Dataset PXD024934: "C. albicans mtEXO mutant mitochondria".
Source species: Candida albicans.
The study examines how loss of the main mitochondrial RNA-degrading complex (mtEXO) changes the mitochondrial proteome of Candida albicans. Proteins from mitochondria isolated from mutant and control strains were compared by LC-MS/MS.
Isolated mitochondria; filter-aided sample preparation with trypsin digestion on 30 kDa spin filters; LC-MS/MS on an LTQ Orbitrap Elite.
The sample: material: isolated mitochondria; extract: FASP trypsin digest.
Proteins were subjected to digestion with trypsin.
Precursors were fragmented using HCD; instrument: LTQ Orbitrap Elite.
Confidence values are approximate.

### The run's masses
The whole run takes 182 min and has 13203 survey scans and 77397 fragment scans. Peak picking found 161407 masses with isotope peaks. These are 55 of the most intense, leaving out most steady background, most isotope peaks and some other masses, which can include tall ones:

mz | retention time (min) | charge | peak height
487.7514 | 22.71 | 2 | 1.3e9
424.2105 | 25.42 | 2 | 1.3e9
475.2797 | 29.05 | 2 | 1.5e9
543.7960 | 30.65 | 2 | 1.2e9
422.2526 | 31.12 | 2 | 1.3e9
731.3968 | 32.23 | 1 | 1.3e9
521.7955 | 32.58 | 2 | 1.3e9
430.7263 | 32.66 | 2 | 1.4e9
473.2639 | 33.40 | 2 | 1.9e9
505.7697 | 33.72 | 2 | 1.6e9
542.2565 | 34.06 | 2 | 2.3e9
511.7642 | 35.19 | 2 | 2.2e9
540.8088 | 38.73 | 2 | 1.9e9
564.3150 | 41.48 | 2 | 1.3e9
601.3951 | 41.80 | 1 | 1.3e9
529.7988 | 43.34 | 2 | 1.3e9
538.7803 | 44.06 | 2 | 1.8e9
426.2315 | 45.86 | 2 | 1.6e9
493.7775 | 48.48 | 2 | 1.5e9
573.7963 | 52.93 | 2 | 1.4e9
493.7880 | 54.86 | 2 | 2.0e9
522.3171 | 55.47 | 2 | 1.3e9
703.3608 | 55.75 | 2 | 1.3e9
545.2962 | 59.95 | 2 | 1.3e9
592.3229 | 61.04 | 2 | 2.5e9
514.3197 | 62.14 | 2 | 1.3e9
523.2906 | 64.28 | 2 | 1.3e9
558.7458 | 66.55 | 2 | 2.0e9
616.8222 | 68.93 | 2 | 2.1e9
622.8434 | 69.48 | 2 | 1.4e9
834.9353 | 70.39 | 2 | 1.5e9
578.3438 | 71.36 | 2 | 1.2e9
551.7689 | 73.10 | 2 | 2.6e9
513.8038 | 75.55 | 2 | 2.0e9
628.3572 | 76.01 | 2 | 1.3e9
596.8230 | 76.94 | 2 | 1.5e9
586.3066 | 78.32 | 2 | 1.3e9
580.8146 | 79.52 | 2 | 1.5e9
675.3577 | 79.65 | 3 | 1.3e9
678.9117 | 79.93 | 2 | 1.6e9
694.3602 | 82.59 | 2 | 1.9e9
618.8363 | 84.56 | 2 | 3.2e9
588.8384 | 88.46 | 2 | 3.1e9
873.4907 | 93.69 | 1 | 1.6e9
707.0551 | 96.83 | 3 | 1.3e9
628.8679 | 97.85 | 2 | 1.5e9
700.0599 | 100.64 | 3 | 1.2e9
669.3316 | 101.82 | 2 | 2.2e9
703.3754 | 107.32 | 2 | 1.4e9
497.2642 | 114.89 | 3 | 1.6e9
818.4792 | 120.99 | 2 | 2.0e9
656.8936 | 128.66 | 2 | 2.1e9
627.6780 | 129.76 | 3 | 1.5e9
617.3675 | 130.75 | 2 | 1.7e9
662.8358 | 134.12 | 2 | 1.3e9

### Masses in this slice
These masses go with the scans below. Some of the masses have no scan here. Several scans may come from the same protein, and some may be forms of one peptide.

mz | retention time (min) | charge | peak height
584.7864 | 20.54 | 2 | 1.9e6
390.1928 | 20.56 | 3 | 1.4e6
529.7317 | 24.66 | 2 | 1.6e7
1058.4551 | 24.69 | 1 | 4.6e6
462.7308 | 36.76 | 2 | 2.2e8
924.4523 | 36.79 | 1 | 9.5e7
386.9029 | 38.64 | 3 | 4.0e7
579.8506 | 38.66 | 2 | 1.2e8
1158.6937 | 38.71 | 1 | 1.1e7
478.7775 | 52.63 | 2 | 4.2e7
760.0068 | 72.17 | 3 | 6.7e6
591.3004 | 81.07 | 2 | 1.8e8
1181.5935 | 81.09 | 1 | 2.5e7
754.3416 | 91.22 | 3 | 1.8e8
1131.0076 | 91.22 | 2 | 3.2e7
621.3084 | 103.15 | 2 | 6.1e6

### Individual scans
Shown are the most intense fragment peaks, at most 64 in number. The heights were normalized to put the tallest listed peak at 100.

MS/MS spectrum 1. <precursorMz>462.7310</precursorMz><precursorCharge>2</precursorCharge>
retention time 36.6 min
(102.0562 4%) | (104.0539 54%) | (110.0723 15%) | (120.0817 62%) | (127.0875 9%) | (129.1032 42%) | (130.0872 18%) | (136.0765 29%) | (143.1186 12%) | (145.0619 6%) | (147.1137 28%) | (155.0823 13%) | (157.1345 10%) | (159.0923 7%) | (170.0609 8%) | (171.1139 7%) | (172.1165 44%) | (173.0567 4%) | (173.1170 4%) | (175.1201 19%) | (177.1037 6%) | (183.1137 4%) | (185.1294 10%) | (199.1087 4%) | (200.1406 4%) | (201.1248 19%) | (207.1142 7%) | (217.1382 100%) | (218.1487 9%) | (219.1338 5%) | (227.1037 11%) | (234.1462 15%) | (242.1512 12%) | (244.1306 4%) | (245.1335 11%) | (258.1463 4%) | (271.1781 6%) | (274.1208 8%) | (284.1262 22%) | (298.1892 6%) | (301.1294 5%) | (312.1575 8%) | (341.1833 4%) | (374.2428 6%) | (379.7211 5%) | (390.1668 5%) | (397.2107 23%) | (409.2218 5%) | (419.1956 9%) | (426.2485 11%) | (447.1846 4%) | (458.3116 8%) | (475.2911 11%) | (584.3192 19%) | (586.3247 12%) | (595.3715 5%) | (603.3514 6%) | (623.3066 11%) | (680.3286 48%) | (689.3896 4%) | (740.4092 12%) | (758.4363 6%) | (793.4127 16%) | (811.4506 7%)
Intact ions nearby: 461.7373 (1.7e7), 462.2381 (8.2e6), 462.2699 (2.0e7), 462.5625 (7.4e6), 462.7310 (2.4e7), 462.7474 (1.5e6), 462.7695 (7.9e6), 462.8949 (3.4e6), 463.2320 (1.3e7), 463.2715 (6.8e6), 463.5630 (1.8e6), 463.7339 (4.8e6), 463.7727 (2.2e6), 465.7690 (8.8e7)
Marked peaks: 147.1137 is y1+; 234.1462 is y2+; 397.2107 is y3+; 623.3066 is y5+; 312.1575 is y5++; 680.3286 is y6+; 793.4127 is y7+; 245.1335 is b2+; 129.1032 is y1-H2O+; 130.0872 is y1-NH3+; 217.1382 is a2+; 284.1262 is int. GPE; 390.1668 is int. PEY; 102.0562 is E immonium; 104.0539 is M immonium; 136.0765 is Y immonium
Ranked matches:
  MLGPEYSK 0.99
From: protein disulfide-isomerase (PDI1, A0A1D8PR99)

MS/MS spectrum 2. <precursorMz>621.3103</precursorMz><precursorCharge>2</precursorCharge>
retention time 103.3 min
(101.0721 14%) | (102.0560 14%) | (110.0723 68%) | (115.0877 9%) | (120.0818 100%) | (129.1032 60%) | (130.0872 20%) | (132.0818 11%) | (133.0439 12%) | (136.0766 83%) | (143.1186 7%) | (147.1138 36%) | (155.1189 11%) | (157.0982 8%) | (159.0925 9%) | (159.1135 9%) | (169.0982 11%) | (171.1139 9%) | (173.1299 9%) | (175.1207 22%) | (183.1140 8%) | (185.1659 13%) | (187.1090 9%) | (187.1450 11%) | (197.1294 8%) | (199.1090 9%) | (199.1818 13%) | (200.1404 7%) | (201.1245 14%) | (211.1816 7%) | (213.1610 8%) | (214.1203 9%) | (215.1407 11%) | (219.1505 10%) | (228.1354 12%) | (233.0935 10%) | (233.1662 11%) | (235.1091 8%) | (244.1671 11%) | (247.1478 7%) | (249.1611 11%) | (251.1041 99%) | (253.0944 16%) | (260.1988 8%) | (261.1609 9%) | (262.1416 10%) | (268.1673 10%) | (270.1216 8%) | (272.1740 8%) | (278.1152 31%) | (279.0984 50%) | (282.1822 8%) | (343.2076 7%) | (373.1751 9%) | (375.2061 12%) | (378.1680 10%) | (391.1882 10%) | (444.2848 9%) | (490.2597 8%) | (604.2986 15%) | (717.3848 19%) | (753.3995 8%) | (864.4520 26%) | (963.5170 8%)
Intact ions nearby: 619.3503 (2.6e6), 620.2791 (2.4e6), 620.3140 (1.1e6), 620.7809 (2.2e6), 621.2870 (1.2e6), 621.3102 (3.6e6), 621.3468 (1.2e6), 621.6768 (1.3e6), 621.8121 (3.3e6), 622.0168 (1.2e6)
Marked peaks: 147.1138 is y1+; 262.1416 is y2+; 391.1882 is y3+; 490.2597 is y4+; 604.2986 is y5+; 717.3848 is y6+; 864.4520 is y7+; 963.5170 is y8+; 279.0984 is b2+; 378.1680 is b3+; 129.1032 is y1-H2O+; 130.0872 is y1-NH3+; 373.1751 is y3-H2O+; 251.1041 is a2+; 200.1404 is int. IN-CO; 214.1203 is int. NV; 219.1505 is int. VF-CO; 228.1354 is int. IN; 233.1662 is int. FI-CO; 247.1478 is int. VF; 261.1609 is int. FI; 375.2061 is int. FIN; 102.0560 is E immonium; 120.0818 is F immonium; 136.0766 is Y immonium
Ranked matches:
  DYVFINVEDK 0.99
From: protein disulfide-isomerase (PDI1, A0A1D8PR99)

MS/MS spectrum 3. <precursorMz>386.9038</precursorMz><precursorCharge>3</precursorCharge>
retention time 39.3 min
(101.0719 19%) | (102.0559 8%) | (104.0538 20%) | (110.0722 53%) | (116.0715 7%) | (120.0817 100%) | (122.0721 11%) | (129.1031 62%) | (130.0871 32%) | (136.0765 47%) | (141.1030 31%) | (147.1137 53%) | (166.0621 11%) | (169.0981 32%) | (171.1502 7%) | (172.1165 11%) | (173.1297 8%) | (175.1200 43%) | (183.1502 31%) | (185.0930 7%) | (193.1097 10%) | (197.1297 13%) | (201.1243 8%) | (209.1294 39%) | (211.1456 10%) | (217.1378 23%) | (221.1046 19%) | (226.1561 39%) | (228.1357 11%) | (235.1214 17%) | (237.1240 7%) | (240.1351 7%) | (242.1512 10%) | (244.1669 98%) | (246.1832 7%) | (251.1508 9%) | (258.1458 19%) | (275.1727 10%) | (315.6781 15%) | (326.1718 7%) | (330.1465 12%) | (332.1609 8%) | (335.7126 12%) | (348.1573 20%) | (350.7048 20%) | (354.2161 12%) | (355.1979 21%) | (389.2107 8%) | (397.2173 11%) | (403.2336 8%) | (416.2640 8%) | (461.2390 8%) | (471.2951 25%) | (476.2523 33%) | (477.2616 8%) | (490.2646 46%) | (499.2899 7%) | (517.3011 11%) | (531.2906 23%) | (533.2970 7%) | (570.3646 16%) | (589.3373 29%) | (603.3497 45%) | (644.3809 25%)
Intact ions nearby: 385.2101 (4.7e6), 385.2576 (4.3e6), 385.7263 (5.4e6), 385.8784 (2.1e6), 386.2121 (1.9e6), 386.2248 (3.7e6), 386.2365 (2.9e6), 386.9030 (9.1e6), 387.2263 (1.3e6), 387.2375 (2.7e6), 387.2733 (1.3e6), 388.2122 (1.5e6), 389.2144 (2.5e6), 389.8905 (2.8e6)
Marked peaks: 147.1137 is y1+; 244.1669 is y2+; 471.2951 is y4+; 570.3646 is y5+; 226.1561 is b2+; 476.2523 is b4+; 589.3373 is b5+; 129.1031 is y1-H2O+; 130.0871 is y1-NH3+; 354.2161 is y3-H2O+; 355.1979 is y3-NH3+; 209.1294 is b2-NH3+; 330.1465 is int. PSY-H2O; 348.1573 is int. PSY; 461.2390 is int. PSYL; 101.0719 is Q immonium; 136.0765 is Y immonium
Ranked matches:
  KPSYLVVQPK 0.99
From: protein disulfide-isomerase (PDI1, A0A1D8PR99)

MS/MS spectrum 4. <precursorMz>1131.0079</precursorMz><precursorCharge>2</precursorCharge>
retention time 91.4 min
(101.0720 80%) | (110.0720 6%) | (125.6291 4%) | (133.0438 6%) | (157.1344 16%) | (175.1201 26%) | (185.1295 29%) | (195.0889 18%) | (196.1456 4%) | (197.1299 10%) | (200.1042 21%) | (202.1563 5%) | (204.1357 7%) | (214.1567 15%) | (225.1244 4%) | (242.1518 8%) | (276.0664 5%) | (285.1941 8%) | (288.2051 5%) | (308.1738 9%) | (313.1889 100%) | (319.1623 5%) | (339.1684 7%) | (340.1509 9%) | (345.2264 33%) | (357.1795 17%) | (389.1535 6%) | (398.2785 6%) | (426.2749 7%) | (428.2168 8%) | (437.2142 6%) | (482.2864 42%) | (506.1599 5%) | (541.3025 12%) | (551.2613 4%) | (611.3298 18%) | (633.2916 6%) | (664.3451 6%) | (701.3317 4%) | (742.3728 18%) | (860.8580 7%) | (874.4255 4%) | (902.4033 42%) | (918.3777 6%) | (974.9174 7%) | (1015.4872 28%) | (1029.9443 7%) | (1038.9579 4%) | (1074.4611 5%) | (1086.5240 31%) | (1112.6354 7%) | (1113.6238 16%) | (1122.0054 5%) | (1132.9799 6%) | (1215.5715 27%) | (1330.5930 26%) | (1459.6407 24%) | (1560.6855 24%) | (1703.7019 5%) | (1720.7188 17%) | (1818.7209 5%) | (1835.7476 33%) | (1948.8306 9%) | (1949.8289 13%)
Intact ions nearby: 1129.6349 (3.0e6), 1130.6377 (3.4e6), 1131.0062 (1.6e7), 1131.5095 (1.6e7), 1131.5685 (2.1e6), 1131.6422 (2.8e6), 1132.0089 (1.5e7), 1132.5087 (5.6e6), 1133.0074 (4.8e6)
Marked peaks: 175.1201 is y1+; 288.2051 is y2+; 345.2264 is y3+; 482.2864 is y4+; 611.3298 is y5+; 742.3728 is y6+; 902.4033 is y7+; 1015.4872 is y8+; 1086.5240 is y9+; 1215.5715 is y10+; 1330.5930 is y11+; 1459.6407 is y12+; 1560.6855 is y13+; 1720.7188 is y14+; 860.8580 is y14++; 1835.7476 is y15+; 918.3777 is y15++; 1948.8306 is y16+; 974.9174 is y16++; 1038.9579 is y17++; 1074.4611 is y18++; 185.1295 is b2+; 313.1889 is b3+; 426.2749 is b4+; 541.3025 is b5+; 701.3317 is b6+; 1703.7019 is y14-NH3+; 1818.7209 is y15-NH3+; 1029.9443 is y17-H2O++; 157.1344 is a2+; 285.1941 is a3+; 398.2785 is a4+; 1122.0054 is parent-H2O++; 195.0889 is int. HG; 200.1042 is int. AQ; 214.1567 is int. QI-CO; 242.1518 is int. QI; 276.0664 is int. DC(cam); 308.1738 is int. HGI; 357.1795 is int. QID; 389.1535 is int. IDC(cam); 428.2168 is int. AQID; 437.2142 is int. EHGI; 506.1599 is int. DC(cam)TE; 101.0720 is Q immonium; 110.0720 is H immonium; 133.0438 is C(cam) immonium; 1949.8289 is y16+ iso1
Ranked matches:
  LAQIDC(cam)TEDEALC(cam)MEHGIR 0.99
From: protein disulfide-isomerase (PDI1, A0A1D8PR99)

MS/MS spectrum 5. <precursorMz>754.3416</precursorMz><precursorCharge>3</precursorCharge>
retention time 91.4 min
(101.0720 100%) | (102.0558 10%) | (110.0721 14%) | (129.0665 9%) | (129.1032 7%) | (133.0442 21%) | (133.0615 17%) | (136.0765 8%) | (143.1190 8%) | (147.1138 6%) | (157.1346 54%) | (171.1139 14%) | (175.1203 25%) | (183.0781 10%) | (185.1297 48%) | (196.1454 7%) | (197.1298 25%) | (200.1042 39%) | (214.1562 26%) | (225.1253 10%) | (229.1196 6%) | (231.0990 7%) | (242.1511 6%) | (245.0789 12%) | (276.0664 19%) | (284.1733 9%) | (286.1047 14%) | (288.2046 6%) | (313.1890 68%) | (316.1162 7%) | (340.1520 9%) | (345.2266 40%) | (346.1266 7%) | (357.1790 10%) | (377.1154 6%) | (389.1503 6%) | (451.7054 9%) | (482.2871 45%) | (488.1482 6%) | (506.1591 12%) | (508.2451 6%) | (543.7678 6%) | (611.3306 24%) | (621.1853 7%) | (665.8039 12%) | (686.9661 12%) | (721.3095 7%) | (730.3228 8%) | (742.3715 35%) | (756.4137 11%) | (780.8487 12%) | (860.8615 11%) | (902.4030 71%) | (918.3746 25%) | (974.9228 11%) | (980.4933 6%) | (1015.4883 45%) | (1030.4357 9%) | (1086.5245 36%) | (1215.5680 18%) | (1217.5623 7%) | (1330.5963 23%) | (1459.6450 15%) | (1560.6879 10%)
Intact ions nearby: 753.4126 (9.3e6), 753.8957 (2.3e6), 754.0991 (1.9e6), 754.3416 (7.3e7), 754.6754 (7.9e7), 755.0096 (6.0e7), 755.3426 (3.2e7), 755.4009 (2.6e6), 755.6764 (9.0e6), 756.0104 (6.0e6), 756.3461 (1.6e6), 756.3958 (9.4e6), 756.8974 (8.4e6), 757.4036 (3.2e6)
Same neutral mass as scan 4, in a different charge state and at about the same time. The peaks in common include scan 4's y9+, y10+, y11+, y12+, y13+, y14++, y15++ and y16++.
Marked peaks: 175.1203 is y1+; 288.2046 is y2+; 345.2266 is y3+; 482.2871 is y4+; 611.3306 is y5+; 742.3715 is y6+; 902.4030 is y7+; 451.7054 is y7++; 1015.4883 is y8+; 508.2451 is y8++; 1086.5245 is y9+; 543.7678 is y9++; 1215.5680 is y10+; 1330.5963 is y11+; 665.8039 is y11++; 1459.6450 is y12+; 730.3228 is y12++; 1560.6879 is y13+; 780.8487 is y13++; 860.8615 is y14++; 918.3746 is y15++; 974.9228 is y16++; 185.1297 is b2+; 313.1890 is b3+; 1030.4357 is y17-NH3++; 157.1346 is a2+; 143.1190 is int. GI-CO; 171.1139 is int. GI; 200.1042 is int. AQ; 214.1562 is int. QI-CO; 229.1196 is int. ID; 231.0990 is int. TE; 242.1511 is int. QI; 245.0789 is int. ED; 276.0664 is int. DC(cam); 316.1162 is int. DEA; 346.1266 is int. TED; 357.1790 is int. QID; 377.1154 is int. DC(cam)T; 389.1503 is int. IDC(cam); 506.1591 is int. DC(cam)TE; 101.0720 is Q immonium; 102.0558 is E immonium; 110.0721 is H immonium; 133.0442 is C(cam) immonium
Ranked matches:
  LAQIDC(cam)TEDEALC(cam)MEHGIR 0.99
From: protein disulfide-isomerase (PDI1, A0A1D8PR99)

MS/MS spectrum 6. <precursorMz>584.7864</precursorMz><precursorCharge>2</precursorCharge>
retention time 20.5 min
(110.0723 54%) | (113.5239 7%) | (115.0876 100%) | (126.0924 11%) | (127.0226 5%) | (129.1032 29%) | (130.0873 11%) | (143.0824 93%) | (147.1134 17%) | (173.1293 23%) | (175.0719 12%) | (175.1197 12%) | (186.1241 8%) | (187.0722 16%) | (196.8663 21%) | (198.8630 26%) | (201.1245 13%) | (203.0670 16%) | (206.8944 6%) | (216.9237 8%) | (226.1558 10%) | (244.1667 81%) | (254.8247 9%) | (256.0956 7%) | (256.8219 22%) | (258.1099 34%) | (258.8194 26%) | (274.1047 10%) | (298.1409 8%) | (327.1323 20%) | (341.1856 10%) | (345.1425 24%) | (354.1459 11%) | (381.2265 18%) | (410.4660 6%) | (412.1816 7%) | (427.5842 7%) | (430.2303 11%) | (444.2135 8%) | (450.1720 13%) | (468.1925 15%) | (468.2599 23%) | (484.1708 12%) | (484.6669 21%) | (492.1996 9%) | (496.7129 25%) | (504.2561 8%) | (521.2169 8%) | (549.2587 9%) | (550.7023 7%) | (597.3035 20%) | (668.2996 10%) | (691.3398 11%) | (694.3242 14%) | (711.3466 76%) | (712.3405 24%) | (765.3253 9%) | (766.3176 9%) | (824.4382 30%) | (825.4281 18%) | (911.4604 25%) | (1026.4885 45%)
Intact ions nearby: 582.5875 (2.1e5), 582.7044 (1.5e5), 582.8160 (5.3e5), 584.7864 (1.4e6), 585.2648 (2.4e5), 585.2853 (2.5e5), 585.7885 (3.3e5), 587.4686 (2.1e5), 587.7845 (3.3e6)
Marked peaks: 147.1134 is y1+; 244.1667 is y2+; 381.2265 is y3+; 468.2599 is y4+; 597.3035 is y5+; 711.3466 is y6+; 824.4382 is y7+; 911.4604 is y8+; 1026.4885 is y9+; 143.0824 is b2+; 258.1099 is b3+; 345.1425 is b4+; 129.1032 is y1-H2O+; 130.0873 is y1-NH3+; 226.1558 is y2-H2O+; 694.3242 is y6-NH3+; 327.1323 is b4-H2O+; 115.0876 is a2+; 173.1293 is int. SL-CO; 175.0719 is int. DS-CO; 187.0722 is int. AD; 201.1245 is int. SL; 203.0670 is int. DS; 256.0956 is int. ADS-H2O; 274.1047 is int. ADS; 354.1459 is int. ESH; 444.2135 is int. SLNE; 110.0723 is H immonium
Ranked matches:
  AADSLNESHPK 0.99
From: protein disulfide-isomerase (PDI1, A0A1D8PR99)

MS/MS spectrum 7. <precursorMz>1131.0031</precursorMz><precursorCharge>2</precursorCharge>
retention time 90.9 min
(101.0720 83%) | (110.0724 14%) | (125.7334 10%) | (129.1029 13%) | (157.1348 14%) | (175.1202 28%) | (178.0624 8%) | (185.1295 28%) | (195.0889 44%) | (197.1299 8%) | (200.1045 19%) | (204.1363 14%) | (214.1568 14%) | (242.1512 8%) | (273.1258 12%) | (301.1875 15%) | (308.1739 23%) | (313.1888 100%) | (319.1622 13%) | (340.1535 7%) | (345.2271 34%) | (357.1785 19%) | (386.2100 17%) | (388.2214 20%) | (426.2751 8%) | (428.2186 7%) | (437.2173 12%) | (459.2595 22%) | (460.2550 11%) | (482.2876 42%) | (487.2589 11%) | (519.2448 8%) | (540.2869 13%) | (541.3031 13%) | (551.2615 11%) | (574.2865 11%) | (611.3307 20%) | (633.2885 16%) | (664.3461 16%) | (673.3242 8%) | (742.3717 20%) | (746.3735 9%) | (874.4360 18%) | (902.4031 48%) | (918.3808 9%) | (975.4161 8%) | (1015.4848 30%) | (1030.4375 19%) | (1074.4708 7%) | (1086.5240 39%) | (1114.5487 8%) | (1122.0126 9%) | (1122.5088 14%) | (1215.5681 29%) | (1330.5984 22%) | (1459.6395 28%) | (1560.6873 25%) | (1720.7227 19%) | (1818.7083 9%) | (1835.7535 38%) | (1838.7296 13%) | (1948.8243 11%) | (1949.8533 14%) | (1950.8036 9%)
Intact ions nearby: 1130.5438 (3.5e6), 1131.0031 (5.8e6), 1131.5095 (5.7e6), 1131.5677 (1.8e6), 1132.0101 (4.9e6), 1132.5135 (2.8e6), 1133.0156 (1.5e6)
Same precursor as scan 4. Shared peaks include scan 4's y11+, y12+, y13+, y14+, y15+, y15++, y16+ and y18++.
Marked peaks: 175.1202 is y1+; 345.2271 is y3+; 482.2876 is y4+; 611.3307 is y5+; 742.3717 is y6+; 902.4031 is y7+; 1015.4848 is y8+; 1086.5240 is y9+; 1215.5681 is y10+; 1330.5984 is y11+; 1459.6395 is y12+; 1560.6873 is y13+; 1720.7227 is y14+; 1835.7535 is y15+; 918.3808 is y15++; 1948.8243 is y16+; 1074.4708 is y18++; 185.1295 is b2+; 313.1888 is b3+; 426.2751 is b4+; 541.3031 is b5+; 1818.7083 is y15-NH3+; 1030.4375 is y17-NH3++; 157.1348 is a2+; 1122.0126 is parent-H2O++; 1122.5088 is parent-NH3++; 195.0889 is int. HG; 200.1045 is int. AQ; 214.1568 is int. QI-CO; 242.1512 is int. QI; 308.1739 is int. HGI; 357.1785 is int. QID; 428.2186 is int. AQID; 437.2173 is int. EHGI; 101.0720 is Q immonium; 110.0724 is H immonium
Ranked matches:
  LAQIDC(cam)TEDEALC(cam)MEHGIR 0.90
From: protein disulfide-isomerase (PDI1, A0A1D8PR99)

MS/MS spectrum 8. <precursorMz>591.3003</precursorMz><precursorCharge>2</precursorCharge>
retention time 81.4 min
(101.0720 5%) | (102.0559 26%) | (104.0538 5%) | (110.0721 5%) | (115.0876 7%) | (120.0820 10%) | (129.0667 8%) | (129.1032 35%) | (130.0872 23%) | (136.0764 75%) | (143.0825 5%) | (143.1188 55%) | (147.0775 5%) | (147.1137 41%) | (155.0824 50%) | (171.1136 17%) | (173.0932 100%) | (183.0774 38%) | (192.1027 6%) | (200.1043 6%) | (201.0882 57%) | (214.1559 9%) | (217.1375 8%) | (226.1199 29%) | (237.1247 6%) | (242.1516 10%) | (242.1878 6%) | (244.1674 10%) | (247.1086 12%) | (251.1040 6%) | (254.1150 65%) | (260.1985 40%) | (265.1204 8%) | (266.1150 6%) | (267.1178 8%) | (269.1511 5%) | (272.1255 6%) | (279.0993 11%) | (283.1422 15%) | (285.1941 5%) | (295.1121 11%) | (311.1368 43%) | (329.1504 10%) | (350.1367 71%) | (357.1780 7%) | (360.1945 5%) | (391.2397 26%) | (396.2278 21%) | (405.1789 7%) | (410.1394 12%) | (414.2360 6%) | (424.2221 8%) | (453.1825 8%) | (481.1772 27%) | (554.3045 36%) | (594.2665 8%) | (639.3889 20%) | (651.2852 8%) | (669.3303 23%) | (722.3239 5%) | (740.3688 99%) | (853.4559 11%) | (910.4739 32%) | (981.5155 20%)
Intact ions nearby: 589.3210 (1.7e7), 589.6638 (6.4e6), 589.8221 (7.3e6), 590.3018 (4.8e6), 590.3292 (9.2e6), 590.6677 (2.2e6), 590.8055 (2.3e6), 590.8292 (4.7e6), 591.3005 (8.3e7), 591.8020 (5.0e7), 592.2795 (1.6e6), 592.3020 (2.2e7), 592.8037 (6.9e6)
Marked peaks: 147.1137 is y1+; 260.1985 is y2+; 391.2397 is y3+; 554.3045 is y4+; 669.3303 is y5+; 740.3688 is y6+; 853.4559 is y7+; 910.4739 is y8+; 981.5155 is y9+; 201.0882 is b2+; 272.1255 is b3+; 329.1504 is b4+; 129.1032 is y1-H2O+; 130.0872 is y1-NH3+; 242.1878 is y2-H2O+; 183.0774 is b2-H2O+; 254.1150 is b3-H2O+; 311.1368 is b4-H2O+; 424.2221 is b5-H2O+; 102.0559 is a1+; 173.0932 is a2+; 101.0720 is int. AG-CO; 115.0876 is int. AA-CO; 129.0667 is int. AG; 143.0825 is int. AA; 143.1188 is int. GI-CO; 171.1136 is int. GI; 200.1043 is int. AAG; 242.1516 is int. AGI; 251.1040 is int. DY-CO; 267.1178 is int. YM-CO; 279.0993 is int. DY; 295.1121 is int. YM; 350.1367 is int. ADY; 357.1780 is int. GIAD; 410.1394 is int. DYM; 481.1772 is int. ADYM; 104.0538 is M immonium; 136.0764 is Y immonium
Ranked matches:
  EAAGIADYMIK 0.99
From: protein disulfide-isomerase (PDI1, A0A1D8PR99)

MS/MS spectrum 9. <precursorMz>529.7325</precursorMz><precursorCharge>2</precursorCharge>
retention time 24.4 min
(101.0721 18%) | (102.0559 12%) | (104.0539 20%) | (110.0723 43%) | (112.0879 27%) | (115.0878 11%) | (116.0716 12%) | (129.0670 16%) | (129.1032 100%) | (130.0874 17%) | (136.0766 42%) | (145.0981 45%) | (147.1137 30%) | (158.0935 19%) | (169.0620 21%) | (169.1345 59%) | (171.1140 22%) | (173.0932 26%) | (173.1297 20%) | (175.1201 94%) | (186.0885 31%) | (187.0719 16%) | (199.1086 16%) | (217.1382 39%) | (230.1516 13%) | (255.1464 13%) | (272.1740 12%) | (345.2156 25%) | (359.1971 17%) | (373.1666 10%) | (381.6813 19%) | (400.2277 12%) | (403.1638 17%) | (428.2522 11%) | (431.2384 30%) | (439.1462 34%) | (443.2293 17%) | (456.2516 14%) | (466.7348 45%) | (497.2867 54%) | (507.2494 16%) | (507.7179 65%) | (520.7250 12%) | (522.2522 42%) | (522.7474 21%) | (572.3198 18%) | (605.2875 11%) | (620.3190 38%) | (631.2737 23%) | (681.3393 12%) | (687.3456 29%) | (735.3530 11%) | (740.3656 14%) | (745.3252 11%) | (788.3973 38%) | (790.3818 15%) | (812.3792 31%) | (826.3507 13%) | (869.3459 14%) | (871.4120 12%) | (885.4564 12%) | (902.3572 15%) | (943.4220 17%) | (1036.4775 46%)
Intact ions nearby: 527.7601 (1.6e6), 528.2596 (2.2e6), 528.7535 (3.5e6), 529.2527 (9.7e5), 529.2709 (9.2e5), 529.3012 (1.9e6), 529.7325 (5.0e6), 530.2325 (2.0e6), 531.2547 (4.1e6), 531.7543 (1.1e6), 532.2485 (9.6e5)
Marked peaks: 175.1201 is y1+; 272.1740 is y2+; 620.3190 is y5+; 735.3530 is y6+; 173.0932 is b2+; 439.1462 is b4+; 158.0935 is y1-NH3+; 255.1464 is y2-NH3+; 869.3459 is y7-NH3+; 145.0981 is a2+; 520.7250 is parent-H2O++; 101.0721 is Q immonium; 112.0879 is R-NH3 immonium; 136.0766 is Y immonium
Ranked matches:
  TAEDYQGPR plus a sodium ion in place of a proton (+21.982 Da), site not determined 0.90
From: protein disulfide-isomerase (PDI1, A0A1D8PR99)

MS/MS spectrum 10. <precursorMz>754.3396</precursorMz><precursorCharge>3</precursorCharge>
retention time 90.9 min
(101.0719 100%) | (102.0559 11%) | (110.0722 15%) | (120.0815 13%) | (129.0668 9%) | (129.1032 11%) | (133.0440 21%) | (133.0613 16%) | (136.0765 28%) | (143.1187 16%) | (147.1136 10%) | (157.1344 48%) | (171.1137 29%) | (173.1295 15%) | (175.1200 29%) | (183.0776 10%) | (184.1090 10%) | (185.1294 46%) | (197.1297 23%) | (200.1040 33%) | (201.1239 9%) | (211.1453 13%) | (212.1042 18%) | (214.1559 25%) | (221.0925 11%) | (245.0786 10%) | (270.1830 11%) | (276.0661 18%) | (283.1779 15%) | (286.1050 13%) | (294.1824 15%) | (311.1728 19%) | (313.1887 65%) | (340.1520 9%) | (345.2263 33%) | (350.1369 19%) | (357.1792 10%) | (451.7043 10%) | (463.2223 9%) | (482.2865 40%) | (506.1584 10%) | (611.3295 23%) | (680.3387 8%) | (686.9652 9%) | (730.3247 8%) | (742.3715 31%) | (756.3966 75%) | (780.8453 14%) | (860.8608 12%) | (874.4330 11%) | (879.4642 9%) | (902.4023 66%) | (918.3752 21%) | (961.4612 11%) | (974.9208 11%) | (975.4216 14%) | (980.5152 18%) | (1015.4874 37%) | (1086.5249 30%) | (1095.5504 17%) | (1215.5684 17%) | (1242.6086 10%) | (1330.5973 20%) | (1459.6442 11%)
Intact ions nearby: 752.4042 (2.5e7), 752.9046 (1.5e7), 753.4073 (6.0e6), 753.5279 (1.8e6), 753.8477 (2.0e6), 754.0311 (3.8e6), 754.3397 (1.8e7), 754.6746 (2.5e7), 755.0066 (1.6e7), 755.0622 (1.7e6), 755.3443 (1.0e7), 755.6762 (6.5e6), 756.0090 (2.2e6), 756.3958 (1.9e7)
The same neutral mass as scan 4, in a different charge state. Recurring here: scan 4's y8+, y9+, y10+, y11+, y12+, y14++, y15++ and y16++.
Marked peaks: 175.1200 is y1+; 345.2263 is y3+; 482.2865 is y4+; 611.3295 is y5+; 742.3715 is y6+; 902.4023 is y7+; 451.7043 is y7++; 1015.4874 is y8+; 1086.5249 is y9+; 1215.5684 is y10+; 1330.5973 is y11+; 1459.6442 is y12+; 730.3247 is y12++; 780.8453 is y13++; 860.8608 is y14++; 918.3752 is y15++; 974.9208 is y16++; 185.1294 is b2+; 313.1887 is b3+; 157.1344 is a2+; 143.1187 is int. GI-CO; 171.1137 is int. GI; 200.1040 is int. AQ; 245.0786 is int. ED; 276.0661 is int. DC(cam); 357.1792 is int. QID; 506.1584 is int. DC(cam)TE; 101.0719 is Q immonium; 102.0559 is E immonium; 110.0722 is H immonium; 133.0440 is C(cam) immonium; 975.4216 is y16++ iso1
Ranked matches:
  LAQIDC(cam)TEDEALC(cam)MEHGIR 0.99
From: protein disulfide-isomerase (PDI1, A0A1D8PR99)

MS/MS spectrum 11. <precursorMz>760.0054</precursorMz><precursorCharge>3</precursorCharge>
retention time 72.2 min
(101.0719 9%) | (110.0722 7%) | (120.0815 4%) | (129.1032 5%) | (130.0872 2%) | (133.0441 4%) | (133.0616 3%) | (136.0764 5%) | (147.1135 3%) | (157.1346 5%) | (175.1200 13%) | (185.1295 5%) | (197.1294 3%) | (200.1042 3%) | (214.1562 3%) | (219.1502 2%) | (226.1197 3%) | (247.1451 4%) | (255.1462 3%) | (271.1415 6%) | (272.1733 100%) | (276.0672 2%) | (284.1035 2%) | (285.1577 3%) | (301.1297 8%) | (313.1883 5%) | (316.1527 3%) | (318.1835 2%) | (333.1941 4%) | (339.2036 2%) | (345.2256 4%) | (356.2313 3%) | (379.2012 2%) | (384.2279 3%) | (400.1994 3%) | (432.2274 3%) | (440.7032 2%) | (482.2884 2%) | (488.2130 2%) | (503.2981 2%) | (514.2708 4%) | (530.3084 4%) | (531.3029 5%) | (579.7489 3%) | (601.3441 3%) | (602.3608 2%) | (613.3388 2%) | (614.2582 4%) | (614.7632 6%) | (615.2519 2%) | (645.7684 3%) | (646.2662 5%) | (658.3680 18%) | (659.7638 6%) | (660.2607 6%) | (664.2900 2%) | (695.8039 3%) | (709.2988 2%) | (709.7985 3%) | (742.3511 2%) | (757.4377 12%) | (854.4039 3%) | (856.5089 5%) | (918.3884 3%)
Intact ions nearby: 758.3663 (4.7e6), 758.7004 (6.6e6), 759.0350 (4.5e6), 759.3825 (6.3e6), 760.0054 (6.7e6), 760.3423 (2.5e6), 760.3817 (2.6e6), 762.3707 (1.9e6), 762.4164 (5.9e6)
Marked peaks: 175.1200 is y1+; 345.2256 is y3+; 482.2884 is y4+; 918.3884 is y7+; 185.1295 is b2+; 313.1883 is b3+; 854.4039 is y7-CH4SO+; 157.1346 is a2+; 101.0719 is Q immonium; 110.0722 is H immonium; 133.0441 is C(cam) immonium
Ranked matches:
  LAQIDC(cam)TEDEALC(cam)M(ox)EHGIR picked at isotope +1 0.65
From: protein disulfide-isomerase (PDI1, A0A1D8PR99), if the peptide is right

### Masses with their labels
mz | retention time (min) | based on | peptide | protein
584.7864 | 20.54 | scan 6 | AADSLNESHPK | PDI1
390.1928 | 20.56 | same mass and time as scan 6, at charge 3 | AADSLNESHPK | PDI1
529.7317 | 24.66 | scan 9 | TAEDYQGPR and a sodium ion in place of a proton (+21.982 Da), position not fixed by the fragments | PDI1
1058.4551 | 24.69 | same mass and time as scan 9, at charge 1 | TAEDYQGPR with a sodium ion in place of a proton (+21.982 Da); the site is not settled | PDI1
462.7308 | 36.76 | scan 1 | MLGPEYSK | PDI1
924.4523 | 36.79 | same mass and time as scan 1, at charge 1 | MLGPEYSK | PDI1
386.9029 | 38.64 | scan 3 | KPSYLVVQPK | PDI1
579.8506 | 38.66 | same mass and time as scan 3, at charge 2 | KPSYLVVQPK | PDI1
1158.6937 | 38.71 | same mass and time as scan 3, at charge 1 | KPSYLVVQPK | PDI1
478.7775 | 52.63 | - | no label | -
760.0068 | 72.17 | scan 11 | LAQIDC(cam)TEDEALC(cam)M(ox)EHGIR picked at isotope +1 (uncertain) | PDI1, if the peptide is right
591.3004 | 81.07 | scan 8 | EAAGIADYMIK | PDI1
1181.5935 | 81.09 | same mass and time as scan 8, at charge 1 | EAAGIADYMIK | PDI1
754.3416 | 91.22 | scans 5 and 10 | LAQIDC(cam)TEDEALC(cam)MEHGIR | PDI1
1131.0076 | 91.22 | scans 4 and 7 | LAQIDC(cam)TEDEALC(cam)MEHGIR | PDI1
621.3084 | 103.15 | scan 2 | DYVFINVEDK | PDI1

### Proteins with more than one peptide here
- Scans 1, 2, 3, 4, 5, 6, 7, 8, 9 and 10: 7 peptides of protein disulfide-isomerase (PDI1, A0A1D8PR99). These scans cover residues 71-89, 92-110, 125-144, 194-203 and 222-231 of its 559 residues. Scan 11 may belong here too.